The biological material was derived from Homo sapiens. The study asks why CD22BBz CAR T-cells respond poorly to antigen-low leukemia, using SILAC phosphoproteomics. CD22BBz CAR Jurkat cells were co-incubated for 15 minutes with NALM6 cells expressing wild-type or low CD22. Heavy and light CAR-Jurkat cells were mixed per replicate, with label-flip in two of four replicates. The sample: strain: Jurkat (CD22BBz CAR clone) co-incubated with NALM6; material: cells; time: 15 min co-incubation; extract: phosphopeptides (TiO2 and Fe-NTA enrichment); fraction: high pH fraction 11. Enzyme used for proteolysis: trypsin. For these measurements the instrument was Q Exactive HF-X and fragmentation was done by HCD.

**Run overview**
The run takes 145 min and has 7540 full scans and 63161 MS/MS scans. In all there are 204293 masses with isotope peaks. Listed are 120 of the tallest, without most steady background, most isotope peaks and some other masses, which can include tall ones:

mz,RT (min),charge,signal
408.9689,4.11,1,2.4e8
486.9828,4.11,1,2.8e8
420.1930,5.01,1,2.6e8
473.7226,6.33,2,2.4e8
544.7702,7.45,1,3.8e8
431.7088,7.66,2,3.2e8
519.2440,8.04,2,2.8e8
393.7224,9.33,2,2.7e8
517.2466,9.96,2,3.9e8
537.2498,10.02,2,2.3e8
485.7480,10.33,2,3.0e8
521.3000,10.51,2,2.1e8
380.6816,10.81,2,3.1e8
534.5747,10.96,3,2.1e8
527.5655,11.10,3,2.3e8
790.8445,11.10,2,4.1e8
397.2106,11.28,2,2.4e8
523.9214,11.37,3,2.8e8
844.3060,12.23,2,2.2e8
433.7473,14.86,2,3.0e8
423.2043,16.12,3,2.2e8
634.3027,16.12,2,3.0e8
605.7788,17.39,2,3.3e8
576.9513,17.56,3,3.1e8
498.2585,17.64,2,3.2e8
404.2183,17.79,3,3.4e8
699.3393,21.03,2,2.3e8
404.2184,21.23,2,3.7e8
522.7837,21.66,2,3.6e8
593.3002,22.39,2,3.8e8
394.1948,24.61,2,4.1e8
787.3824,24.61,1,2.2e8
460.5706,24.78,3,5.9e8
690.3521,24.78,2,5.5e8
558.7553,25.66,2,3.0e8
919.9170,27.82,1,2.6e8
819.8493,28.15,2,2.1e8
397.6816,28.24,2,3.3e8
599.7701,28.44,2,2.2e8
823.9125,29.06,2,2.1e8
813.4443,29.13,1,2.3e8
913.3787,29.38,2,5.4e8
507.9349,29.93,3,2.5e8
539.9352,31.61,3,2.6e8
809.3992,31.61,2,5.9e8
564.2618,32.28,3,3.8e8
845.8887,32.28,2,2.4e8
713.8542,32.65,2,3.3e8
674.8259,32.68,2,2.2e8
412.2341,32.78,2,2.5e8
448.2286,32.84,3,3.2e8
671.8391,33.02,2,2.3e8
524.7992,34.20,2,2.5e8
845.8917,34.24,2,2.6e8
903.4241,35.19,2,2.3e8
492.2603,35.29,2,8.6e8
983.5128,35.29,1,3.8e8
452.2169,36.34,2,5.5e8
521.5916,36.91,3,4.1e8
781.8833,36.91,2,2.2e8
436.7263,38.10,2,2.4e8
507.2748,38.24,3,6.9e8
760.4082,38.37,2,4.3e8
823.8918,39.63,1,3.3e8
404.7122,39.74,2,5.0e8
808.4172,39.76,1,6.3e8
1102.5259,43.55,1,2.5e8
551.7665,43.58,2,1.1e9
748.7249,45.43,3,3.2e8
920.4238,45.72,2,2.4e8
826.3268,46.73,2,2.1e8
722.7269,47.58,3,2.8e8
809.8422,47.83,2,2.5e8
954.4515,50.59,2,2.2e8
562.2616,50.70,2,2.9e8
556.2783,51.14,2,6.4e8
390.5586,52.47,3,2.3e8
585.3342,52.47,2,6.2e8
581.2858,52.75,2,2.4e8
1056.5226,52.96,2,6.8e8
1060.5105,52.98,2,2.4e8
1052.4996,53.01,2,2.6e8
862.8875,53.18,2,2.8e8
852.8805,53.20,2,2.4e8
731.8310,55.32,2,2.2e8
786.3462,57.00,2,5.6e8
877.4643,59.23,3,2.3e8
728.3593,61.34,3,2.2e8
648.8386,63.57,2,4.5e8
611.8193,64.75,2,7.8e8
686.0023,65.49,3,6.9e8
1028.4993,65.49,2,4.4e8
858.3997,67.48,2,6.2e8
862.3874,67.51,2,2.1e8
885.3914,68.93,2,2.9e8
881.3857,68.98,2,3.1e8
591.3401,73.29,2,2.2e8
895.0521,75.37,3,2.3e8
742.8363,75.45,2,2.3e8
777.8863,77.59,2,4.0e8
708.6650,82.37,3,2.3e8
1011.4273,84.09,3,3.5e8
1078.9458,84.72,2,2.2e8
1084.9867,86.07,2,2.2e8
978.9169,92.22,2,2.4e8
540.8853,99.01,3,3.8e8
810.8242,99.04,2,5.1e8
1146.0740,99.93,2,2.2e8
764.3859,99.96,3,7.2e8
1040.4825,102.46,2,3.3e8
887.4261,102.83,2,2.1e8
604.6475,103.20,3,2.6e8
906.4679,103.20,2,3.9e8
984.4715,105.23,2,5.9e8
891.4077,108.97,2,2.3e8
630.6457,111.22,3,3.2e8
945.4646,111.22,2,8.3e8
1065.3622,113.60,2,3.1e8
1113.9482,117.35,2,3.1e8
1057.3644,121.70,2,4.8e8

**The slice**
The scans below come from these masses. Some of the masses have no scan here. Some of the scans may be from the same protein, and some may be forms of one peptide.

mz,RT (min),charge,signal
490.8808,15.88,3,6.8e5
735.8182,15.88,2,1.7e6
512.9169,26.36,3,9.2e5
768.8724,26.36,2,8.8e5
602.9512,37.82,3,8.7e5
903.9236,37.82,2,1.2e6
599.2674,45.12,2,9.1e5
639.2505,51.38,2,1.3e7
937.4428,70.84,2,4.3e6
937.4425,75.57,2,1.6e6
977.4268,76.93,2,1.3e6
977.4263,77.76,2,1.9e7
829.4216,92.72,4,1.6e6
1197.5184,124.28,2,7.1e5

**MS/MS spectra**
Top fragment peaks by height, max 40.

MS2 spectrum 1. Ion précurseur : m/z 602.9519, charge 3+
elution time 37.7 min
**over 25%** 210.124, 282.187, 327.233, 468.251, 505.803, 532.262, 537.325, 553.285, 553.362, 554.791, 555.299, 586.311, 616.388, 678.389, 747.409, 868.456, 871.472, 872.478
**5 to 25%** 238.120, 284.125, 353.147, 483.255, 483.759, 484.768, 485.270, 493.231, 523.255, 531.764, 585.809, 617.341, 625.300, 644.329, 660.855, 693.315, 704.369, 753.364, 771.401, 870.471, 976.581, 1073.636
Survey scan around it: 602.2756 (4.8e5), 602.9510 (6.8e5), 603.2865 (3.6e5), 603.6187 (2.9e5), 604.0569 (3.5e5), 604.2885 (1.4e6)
Leading candidate: EATSSC(cam)PPK(+4)S(ph)PLGETR(+6)
Conf.: 99%
Other contenders: -
Source protein: Hematopoietic SH2 domain-containing protein (HSH2D, Q96JZ2)
Fragment matches: y2 = 282.187 | y4 = 468.251 | y6 = 678.389 | y10++ = 586.311 | y13++ = 753.364 | y7-H3PO4 = 747.409 | y9-H3PO4 = 976.581 | y10-H3PO4 = 1073.636 | y10-H3PO4++ = 537.325 | y11-H3PO4++ = 617.341 | y12-H3PO4++ = 660.855 | y13-H3PO4++ = 704.369 | b3-H2O = 284.125 | internal-PPK(+4) = 327.233

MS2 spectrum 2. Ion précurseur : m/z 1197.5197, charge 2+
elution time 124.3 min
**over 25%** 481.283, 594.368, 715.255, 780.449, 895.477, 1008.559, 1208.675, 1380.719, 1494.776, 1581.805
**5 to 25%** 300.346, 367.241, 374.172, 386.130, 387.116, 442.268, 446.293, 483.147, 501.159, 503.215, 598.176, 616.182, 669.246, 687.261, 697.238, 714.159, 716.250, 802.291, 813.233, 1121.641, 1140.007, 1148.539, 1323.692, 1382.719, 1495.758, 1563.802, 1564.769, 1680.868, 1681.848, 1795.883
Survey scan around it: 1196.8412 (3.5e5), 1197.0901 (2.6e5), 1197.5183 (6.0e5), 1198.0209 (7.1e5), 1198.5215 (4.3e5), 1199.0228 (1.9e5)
Leading candidate: GGDS(ph)SDDVSNGDSIIDWLNSVR(+6)
Conf.: 50%
Other contenders: GGDSS(ph)DDVSNGDSIIDWLNSVR(+6), 50%
Source protein: E3 ubiquitin-protein ligase RLIM (RLIM, Q9NVW2)
Fragment matches for the first candidate: y3 = 367.241 | y4 = 481.283 | y5 = 594.368 | y6 = 780.449 | y7 = 895.477 | y8 = 1008.559 | y9 = 1121.641 | y10 = 1208.675 | y11 = 1323.692 | y12 = 1380.719 | y13 = 1494.776 | y14 = 1581.805 | y15 = 1680.868 | y16 = 1795.883 | b7 = 714.159 | b8 = 813.233 | y14-H2O = 1563.802 | y14-NH3 = 1564.769 | b5-H3PO4 = 386.130 | b6-H3PO4 = 501.159 | b7-H3PO4 = 616.182 | b8-H3PO4 = 715.255 | b9-H3PO4 = 802.291 | prec-H3PO4++ = 1148.539

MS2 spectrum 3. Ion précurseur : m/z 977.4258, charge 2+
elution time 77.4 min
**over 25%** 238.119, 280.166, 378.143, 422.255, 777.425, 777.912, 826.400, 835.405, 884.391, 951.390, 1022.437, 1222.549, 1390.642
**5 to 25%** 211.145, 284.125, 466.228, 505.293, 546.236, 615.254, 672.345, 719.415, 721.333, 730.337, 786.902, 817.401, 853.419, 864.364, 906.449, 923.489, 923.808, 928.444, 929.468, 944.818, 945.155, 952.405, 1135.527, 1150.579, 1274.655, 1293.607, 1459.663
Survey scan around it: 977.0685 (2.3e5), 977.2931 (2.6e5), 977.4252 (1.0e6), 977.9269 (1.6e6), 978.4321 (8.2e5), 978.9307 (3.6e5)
Leading candidate: DAPIS(ph)PASIASSSST(ph)PSSK(+4)
Conf.: 80%
Other contenders: DAPIS(ph)PASIASSSS(ph)TPSSK(+4), 5%; DAPIS(ph)PASIASSS(ph)STPSSK(+4), 5%
Source protein: Transducin-like enhancer protein 4 (TLE4, Q04727)
Fragment matches for the first candidate: y4 = 422.255 | y8 = 864.364 | y9 = 951.390 | y10 = 1022.437 | y11 = 1135.527 | y12 = 1222.549 | y14 = 1390.642 | y17++ = 884.391 | b3 = 284.125 | y5-H3PO4 = 505.293 | y9-H3PO4 = 853.419 | y15-H3PO4 = 1459.663 | y15-H3PO4++ = 730.337 | y17-H3PO4++ = 835.405 | b5-H3PO4 = 466.228 | prec-H3PO4++ = 928.444 | internal-PI = 211.145 | internal-PIS(ph) = 378.143 | internal-PIS(ph)PA = 546.236

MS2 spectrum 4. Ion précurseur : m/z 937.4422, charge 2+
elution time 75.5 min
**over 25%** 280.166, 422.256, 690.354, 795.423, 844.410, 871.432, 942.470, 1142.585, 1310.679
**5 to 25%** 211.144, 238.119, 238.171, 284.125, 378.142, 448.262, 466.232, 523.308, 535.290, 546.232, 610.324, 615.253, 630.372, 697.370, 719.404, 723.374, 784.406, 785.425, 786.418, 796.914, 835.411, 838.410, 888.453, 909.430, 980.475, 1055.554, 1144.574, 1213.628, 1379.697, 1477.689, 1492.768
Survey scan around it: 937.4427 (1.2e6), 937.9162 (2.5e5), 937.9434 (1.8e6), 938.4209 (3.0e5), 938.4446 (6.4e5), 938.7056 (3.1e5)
Leading candidate: DAPIS(ph)PASIASSSSTPSSK(+4)
Conf.: 99%
Other contenders: -
Source protein: Transducin-like enhancer protein 4 (TLE4, Q04727)
Fragment matches: y2 = 238.171 | y4 = 422.256 | y5 = 523.308 | y7 = 697.370 | y8 = 784.406 | y9 = 871.432 | y10 = 942.470 | y11 = 1055.554 | y12 = 1142.585 | y13 = 1213.628 | y14 = 1310.679 | y15 = 1477.689 | y17++ = 844.410 | b3 = 284.125 | y15-H3PO4 = 1379.697 | y15-H3PO4++ = 690.354 | y16-H3PO4 = 1492.768 | y17-H3PO4++ = 795.423 | y17-H2O++ = 835.411 | b5-H3PO4 = 466.232 | prec-H3PO4++ = 888.453 | internal-PI = 211.144 | internal-PIS(ph) = 378.142 | internal-PIS(ph)PA = 546.232

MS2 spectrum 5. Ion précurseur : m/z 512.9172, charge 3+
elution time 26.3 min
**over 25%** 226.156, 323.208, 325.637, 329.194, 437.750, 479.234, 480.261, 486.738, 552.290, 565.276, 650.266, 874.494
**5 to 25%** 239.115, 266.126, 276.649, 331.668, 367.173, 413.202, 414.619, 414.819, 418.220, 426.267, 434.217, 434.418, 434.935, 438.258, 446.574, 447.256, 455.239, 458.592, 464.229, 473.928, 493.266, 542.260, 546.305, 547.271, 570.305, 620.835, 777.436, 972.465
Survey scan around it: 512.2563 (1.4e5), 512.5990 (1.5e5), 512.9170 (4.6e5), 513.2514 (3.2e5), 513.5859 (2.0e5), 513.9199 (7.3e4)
Leading candidate: TPTHQPPKPGS(ph)PGR
Conf.: 99%
Other contenders: -
Source protein: Coiled-coil domain-containing protein 97 (CCDC97, Q96F63)
Fragment matches: y3 = 329.194 | y6 = 650.266 | y6++ = 325.637 | y9 = 972.465 | y9++ = 486.738 | y11+++ = 413.202 | y13+++ = 479.234 | b5 = 565.276 | b6++ = 331.668 | y5-H3PO4 = 455.239 | y6-H3PO4 = 552.290 | y6-H3PO4++ = 276.649 | y8-H3PO4 = 777.436 | y9-H3PO4 = 874.494 | y9-H3PO4++ = 437.750 | y10-NH3++ = 542.260 | y11-H3PO4++ = 570.305 | y12-H3PO4++ = 620.835 | b5-H2O = 547.271 | prec-H3PO4+++ = 480.261 | internal-PK = 226.156 | internal-TH = 239.115 | internal-HQ = 266.126 | internal-PPK = 323.208 | internal-THQ = 367.173 | internal-PTHQ = 464.229

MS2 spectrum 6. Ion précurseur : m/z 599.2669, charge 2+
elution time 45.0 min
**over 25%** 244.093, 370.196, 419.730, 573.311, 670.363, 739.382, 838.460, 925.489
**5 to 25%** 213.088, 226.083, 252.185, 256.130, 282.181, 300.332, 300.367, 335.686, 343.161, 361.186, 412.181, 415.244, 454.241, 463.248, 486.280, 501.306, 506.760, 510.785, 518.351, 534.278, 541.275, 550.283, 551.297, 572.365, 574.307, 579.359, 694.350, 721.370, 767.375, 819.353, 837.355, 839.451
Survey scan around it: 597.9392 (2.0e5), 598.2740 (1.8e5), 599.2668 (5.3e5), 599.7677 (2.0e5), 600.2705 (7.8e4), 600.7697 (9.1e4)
Leading candidate: SSSVS(ph)PSASFR(+6)
Conf.: 99%
Other contenders: -
Source protein: Transducin-like enhancer protein 4 (TLE4, Q04727)
Fragment matches: y3 = 415.244 | y4 = 486.280 | y5 = 573.311 | y6 = 670.363 | y6++ = 335.686 | y7 = 837.355 | y7-H3PO4 = 739.382 | y7-H2O = 819.353 | y7-H3PO4++ = 370.196 | y8-H3PO4 = 838.460 | y8-H3PO4++ = 419.730 | y9-H3PO4 = 925.489 | y9-H3PO4++ = 463.248 | y10-H3PO4++ = 506.760 | b3-H2O = 244.093 | b4-H2O = 343.161 | prec-H3PO4++ = 550.283 | internal-PSA = 256.130

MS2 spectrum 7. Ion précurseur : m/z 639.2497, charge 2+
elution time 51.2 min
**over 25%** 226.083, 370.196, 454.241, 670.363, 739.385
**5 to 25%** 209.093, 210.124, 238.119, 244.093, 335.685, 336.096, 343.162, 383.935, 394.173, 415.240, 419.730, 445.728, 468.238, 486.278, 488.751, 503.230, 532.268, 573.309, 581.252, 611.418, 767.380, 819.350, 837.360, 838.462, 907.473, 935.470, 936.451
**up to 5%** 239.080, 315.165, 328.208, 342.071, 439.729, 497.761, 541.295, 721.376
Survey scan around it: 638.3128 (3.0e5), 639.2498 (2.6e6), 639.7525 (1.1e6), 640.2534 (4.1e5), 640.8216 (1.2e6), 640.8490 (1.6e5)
Leading candidate: SS(ph)SVS(ph)PSASFR(+6)
Conf.: 45%
Other contenders: SSS(ph)VS(ph)PSASFR(+6), 30%; S(ph)SSVS(ph)PSASFR(+6), 25%
Source protein: Transducin-like enhancer protein 4 (TLE4, Q04727)
Fragment matches for the first candidate: y2 = 328.208 | y3 = 415.240 | y4 = 486.278 | y5 = 573.309 | y6 = 670.363 | y6++ = 335.685 | y7 = 837.360 | b3 = 342.071 | y7-H3PO4 = 739.385 | y7-H2O = 819.350 | y7-H3PO4++ = 370.196 | y8-H3PO4++ = 419.730 | y9-H2O++ = 503.230 | b3-H3PO4 = 244.093 | b4-H3PO4 = 343.162

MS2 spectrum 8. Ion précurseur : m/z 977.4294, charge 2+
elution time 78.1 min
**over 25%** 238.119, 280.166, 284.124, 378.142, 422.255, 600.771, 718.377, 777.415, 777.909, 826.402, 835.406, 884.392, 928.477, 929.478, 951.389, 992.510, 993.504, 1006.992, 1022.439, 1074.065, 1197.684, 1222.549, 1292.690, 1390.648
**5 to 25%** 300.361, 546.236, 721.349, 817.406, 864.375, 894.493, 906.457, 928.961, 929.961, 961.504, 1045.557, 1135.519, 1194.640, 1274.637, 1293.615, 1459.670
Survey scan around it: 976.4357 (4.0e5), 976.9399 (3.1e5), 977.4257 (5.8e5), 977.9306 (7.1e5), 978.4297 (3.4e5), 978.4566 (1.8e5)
Against scan 4, the neutral mass is about 79.97 Da heavier. Recurring here: that scan's b3 and y4. Moved by the same mass: that scan's y8 to 864.375, y9 to 951.389, y10 to 1022.439, y11 to 1135.519, y12 to 1222.549.
Leading candidate: DAPIS(ph)PASIASSSST(ph)PSSK(+4)
Conf.: 50%
Other contenders: DAPIS(ph)PASIASSSS(ph)TPSSK(+4), 25%; DAPIS(ph)PASIASSS(ph)STPSSK(+4), 15%; DAPIS(ph)PASIASS(ph)SSTPSSK(+4), 5%
Source protein: Transducin-like enhancer protein 4 (TLE4, Q04727)
Fragment matches for the first candidate: y4 = 422.255 | y8 = 864.375 | y9 = 951.389 | y10 = 1022.439 | y11 = 1135.519 | y12 = 1222.549 | y14 = 1390.648 | y17++ = 884.392 | b3 = 284.124 | y15-H3PO4 = 1459.670 | y17-H3PO4++ = 835.406 | b8-H3PO4 = 721.349 | b11-H3PO4 = 992.510 | internal-PIS(ph) = 378.142 | internal-PIS(ph)PA = 546.236 | b11-H3PO4 iso1 = 993.504

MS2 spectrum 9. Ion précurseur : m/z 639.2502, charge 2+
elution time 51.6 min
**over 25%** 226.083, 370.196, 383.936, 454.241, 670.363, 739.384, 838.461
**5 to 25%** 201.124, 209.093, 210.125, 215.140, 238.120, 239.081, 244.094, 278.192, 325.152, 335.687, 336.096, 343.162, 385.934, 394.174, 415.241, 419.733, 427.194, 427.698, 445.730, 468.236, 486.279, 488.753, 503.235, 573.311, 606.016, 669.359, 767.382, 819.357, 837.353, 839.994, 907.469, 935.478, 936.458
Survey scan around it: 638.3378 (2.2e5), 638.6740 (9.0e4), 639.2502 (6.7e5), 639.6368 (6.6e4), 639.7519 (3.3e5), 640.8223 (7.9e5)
Relative to scan 6, this peptide measures about 79.97 Da heavier. Recurring here: that scan's y3, y4, y5, y6 and y6++.
Leading candidate: SS(ph)SVS(ph)PSASFR(+6)
Conf.: 55%
Other contenders: S(ph)SSVS(ph)PSASFR(+6), 25%; SSS(ph)VS(ph)PSASFR(+6), 15%
Source protein: Transducin-like enhancer protein 4 (TLE4, Q04727)
Fragment matches for the first candidate: y3 = 415.241 | y4 = 486.279 | y5 = 573.311 | y6 = 670.363 | y6++ = 335.687 | y7-H3PO4 = 739.384 | y7-H2O = 819.357 | y7-H3PO4++ = 370.196 | y8-H3PO4 = 838.461 | y8-H3PO4++ = 419.733 | y9-H2O++ = 503.235 | b3-H3PO4 = 244.094 | b4-H3PO4 = 343.162

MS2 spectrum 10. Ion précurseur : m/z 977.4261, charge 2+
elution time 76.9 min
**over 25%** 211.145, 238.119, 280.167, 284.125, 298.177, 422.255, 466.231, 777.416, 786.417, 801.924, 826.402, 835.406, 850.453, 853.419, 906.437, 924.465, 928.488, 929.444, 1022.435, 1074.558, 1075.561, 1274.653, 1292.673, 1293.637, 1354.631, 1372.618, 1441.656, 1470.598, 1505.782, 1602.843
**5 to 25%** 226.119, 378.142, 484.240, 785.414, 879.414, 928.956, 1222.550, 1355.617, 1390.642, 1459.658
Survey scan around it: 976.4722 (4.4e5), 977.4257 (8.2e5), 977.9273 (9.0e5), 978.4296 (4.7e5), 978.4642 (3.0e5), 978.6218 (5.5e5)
Leading candidate: DAPIS(ph)PASIASSSST(ph)PSSK(+4)
Conf.: 30%
Other contenders: DAPIS(ph)PASIASSS(ph)STPSSK(+4), 15%; DAPIS(ph)PASIASS(ph)SSTPSSK(+4), 15%; DAPIS(ph)PASIASSSS(ph)TPSSK(+4), 15%
Source protein: Transducin-like enhancer protein 4 (TLE4, Q04727), if the peptide is right
Fragment matches for the first candidate: y4 = 422.255 | y10 = 1022.435 | y12 = 1222.550 | y14 = 1390.642 | b3 = 284.125 | y9-H3PO4 = 853.419 | y10-H3PO4 = 924.465 | y14-H3PO4 = 1292.673 | y15-H3PO4 = 1459.658 | y17-H3PO4++ = 835.406 | b5-H3PO4 = 466.231 | internal-PIS(ph) = 378.142

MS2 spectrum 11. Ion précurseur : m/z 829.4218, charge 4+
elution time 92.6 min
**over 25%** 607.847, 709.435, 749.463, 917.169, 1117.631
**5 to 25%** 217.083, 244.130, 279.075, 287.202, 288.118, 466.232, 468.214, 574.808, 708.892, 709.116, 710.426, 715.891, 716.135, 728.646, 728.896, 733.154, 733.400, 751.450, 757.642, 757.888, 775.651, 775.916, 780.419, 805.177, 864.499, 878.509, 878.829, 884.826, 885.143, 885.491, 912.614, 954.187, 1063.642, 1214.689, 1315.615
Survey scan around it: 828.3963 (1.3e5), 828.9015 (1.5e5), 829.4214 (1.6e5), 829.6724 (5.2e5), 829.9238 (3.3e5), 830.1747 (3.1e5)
Leading candidate: TDAPT(ph)PGSNST(ph)PGLR(+6)PVPGK(+4)PPGVDPLASSLR(+6)
Conf.: 35%
Other contenders: TDAPT(ph)PGSNS(ph)TPGLR(+6)PVPGK(+4)PPGVDPLASSLR(+6), 15%; TDAPT(ph)PGS(ph)NSTPGLR(+6)PVPGK(+4)PPGVDPLASSLR(+6), 15%; TDAPTPGS(ph)NST(ph)PGLR(+6)PVPGK(+4)PPGVDPLASSLR(+6), 10%
Source protein: Transducin-like enhancer protein 4 (TLE4, Q04727), if the peptide is right
Fragment matches for the first candidate: y7 = 749.463 | y8 = 864.499 | y11 = 1117.631 | y12 = 1214.689 | y12++ = 607.847 | y21++ = 1063.642 | y21+++ = 709.435 | y26+++ = 884.826 | y27+++ = 917.169 | y29++++ = 757.642 | b2 = 217.083 | b3 = 288.118 | b5-H3PO4 = 468.214 | internal-PT(ph) = 279.075 | internal-PGK(+4) = 287.202 | internal-PPGVD = 466.232 | y29++++ iso1 = 757.888

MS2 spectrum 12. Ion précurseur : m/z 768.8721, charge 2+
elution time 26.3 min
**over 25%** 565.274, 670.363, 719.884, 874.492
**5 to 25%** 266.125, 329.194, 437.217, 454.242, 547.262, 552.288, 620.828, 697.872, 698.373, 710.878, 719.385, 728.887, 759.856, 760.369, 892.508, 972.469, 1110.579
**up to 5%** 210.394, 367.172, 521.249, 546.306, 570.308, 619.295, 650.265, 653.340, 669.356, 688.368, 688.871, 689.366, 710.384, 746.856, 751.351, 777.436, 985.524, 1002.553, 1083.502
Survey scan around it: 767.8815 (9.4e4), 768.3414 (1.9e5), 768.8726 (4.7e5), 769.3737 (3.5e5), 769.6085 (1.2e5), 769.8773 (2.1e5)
The same neutral mass as scan 5, at another charge and at about the same time. Shared peaks include scan 5's b5, y3, y6 and y9.
Leading candidate: TPTHQPPKPGS(ph)PGR
Conf.: 99%
Other contenders: -
Source protein: Coiled-coil domain-containing protein 97 (CCDC97, Q96F63)
Fragment matches: y3 = 329.194 | y6 = 650.265 | y9 = 972.469 | y11++ = 619.295 | b4 = 437.217 | b5 = 565.274 | y6-H3PO4 = 552.288 | y8-H3PO4 = 777.436 | y9-H3PO4 = 874.492 | y10-H3PO4 = 1002.553 | y10-NH3 = 1083.502 | y11-H3PO4++ = 570.308 | y12-H3PO4++ = 620.828 | y13-H3PO4++ = 669.356 | b5-H2O = 547.262 | b11-H3PO4 = 1110.579 | prec-H3PO4++ = 719.884 | internal-HQ = 266.125 | internal-THQ = 367.172

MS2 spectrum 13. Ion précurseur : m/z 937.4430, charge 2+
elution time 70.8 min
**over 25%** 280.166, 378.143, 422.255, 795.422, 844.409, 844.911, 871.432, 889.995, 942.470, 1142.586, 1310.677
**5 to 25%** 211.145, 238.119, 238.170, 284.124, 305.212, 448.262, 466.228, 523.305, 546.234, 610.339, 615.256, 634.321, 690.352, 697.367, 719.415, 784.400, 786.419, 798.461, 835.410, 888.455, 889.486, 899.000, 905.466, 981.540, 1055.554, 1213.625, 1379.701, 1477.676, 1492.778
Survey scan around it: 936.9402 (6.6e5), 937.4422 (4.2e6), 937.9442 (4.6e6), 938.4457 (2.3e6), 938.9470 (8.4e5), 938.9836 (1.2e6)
Same precursor as scan 4, but 5 min earlier. The peaks in common include scan 4's y9, y10, y11, y12, y13, y14, y15 and y17++.
Leading candidate: DAPIS(ph)PASIASSSSTPSSK(+4)
Conf.: 99%
Other contenders: -
Source protein: Transducin-like enhancer protein 4 (TLE4, Q04727)
Fragment matches: y2 = 238.170 | y4 = 422.255 | y5 = 523.305 | y6 = 610.339 | y7 = 697.367 | y8 = 784.400 | y9 = 871.432 | y10 = 942.470 | y11 = 1055.554 | y12 = 1142.586 | y13 = 1213.625 | y14 = 1310.677 | y15 = 1477.676 | y17++ = 844.409 | b3 = 284.124 | y15-H3PO4 = 1379.701 | y15-H3PO4++ = 690.352 | y16-H3PO4 = 1492.778 | y17-H3PO4++ = 795.422 | y17-H2O++ = 835.410 | b5-H3PO4 = 466.228 | b7-H3PO4 = 634.321 | b10-H3PO4 = 905.466 | prec-H3PO4++ = 888.455 | internal-PI = 211.145 | internal-PIS(ph) = 378.143 | internal-PIS(ph)PA = 546.234 | y17++ iso1 = 844.911

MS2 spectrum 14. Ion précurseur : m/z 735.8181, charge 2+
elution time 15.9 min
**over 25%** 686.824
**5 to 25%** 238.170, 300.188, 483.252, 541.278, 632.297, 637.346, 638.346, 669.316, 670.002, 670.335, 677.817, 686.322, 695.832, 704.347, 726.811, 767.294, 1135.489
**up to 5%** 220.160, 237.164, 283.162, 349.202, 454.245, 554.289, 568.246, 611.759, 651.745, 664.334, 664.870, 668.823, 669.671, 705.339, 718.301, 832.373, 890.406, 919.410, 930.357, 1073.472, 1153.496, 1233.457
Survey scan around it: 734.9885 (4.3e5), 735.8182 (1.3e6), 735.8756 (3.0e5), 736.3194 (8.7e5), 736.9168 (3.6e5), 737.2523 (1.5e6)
Leading candidate: HR(+6)NS(ph)ADYSSESK(+4)
Conf.: 99%
Other contenders: -
Source protein: Transducin-like enhancer protein 4 (TLE4, Q04727)
Fragment matches: y2 = 238.170 | y4 = 454.245 | y5 = 541.278 | y6 = 704.347 | y8 = 890.406 | b2 = 300.188 | b6 = 767.294 | b7 = 930.357 | b10 = 1233.457 | y2-H2O = 220.160 | y3-H2O = 349.202 | y10-H3PO4 = 1073.472 | b2-NH3 = 283.162 | b4-H3PO4 = 483.252 | b5-H3PO4 = 554.289 | b6-H3PO4 = 669.316 | b7-H3PO4 = 832.373 | b8-H3PO4 = 919.410 | b10-H3PO4 = 1135.489 | b10-H3PO4++ = 568.246 | b11-H3PO4++ = 611.759 | b11-H2O++ = 651.745 | prec-H3PO4++ = 686.824 | prec-H2O++ = 726.811

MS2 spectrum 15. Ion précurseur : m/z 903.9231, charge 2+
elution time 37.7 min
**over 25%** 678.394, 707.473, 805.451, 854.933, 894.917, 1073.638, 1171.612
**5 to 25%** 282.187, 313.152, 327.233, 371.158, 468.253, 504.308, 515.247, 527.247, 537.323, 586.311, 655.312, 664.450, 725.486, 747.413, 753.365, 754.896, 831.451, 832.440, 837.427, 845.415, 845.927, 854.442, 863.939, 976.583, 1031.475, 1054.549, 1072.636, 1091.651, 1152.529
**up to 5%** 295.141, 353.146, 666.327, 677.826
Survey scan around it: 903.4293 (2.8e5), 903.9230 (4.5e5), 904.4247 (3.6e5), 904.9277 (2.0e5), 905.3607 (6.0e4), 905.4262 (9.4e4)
The same neutral mass as scan 1, at another charge and at about the same time. The peaks in common include that scan's y2, y4, y6, y10++ and y13++.
Leading candidate: EATSSC(cam)PPK(+4)S(ph)PLGETR(+6)
Conf.: 99%
Other contenders: -
Source protein: Hematopoietic SH2 domain-containing protein (HSH2D, Q96JZ2)
Fragment matches: y2 = 282.187 | y4 = 468.253 | y6 = 678.394 | y10 = 1171.612 | y10++ = 586.311 | y11++ = 666.327 | y13++ = 753.365 | y7-H3PO4 = 747.413 | y9-H3PO4 = 976.583 | y10-H3PO4 = 1073.638 | y10-H3PO4++ = 537.323 | y14-H3PO4++ = 754.896 | b4-H2O = 371.158 | b10-H3PO4 = 1031.475 | prec-H3PO4++ = 854.933 | prec-H2O++ = 894.917 | internal-PPK(+4) = 327.233

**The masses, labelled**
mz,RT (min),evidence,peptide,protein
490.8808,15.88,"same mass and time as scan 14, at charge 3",HR(+6)NS(ph)ADYSSESK(+4),TLE4
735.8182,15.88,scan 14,HR(+6)NS(ph)ADYSSESK(+4),TLE4
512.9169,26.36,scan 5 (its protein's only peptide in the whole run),TPTHQPPKPGS(ph)PGR,CCDC97 (rests on one peptide)
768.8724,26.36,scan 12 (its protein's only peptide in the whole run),TPTHQPPKPGS(ph)PGR,CCDC97 (rests on one peptide)
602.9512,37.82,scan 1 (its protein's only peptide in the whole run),EATSSC(cam)PPK(+4)S(ph)PLGETR(+6),HSH2D (rests on one peptide)
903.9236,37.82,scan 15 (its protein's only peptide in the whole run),EATSSC(cam)PPK(+4)S(ph)PLGETR(+6),HSH2D (rests on one peptide)
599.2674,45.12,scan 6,SSSVS(ph)PSASFR(+6),TLE4
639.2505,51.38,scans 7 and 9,SS(ph)SVS(ph)PSASFR(+6) (site uncertain),TLE4
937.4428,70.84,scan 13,DAPIS(ph)PASIASSSSTPSSK(+4),TLE4
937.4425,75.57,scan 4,DAPIS(ph)PASIASSSSTPSSK(+4),TLE4
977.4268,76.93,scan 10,DAPIS(ph)PASIASSSST(ph)PSSK(+4) (only a guess),"TLE4, if the peptide is right"
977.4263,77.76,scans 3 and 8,DAPIS(ph)PASIASSSST(ph)PSSK(+4) (site uncertain),TLE4
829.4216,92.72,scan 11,TDAPT(ph)PGSNST(ph)PGLR(+6)PVPGK(+4)PPGVDPLASSLR(+6) (only a guess),"TLE4, if the peptide is right"
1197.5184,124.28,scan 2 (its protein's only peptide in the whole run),GGDS(ph)SDDVSNGDSIIDWLNSVR(+6) (site uncertain),RLIM (rests on one peptide)

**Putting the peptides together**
- Scans 3, 4, 6, 7, 8, 9, 13 and 14: 3 peptides of Transducin-like enhancer protein 4 (TLE4, Q04727). These scans cover residues 204-214, 219-230 and 288-306 of its 773 residues. Scans 10 and 11 may belong here too.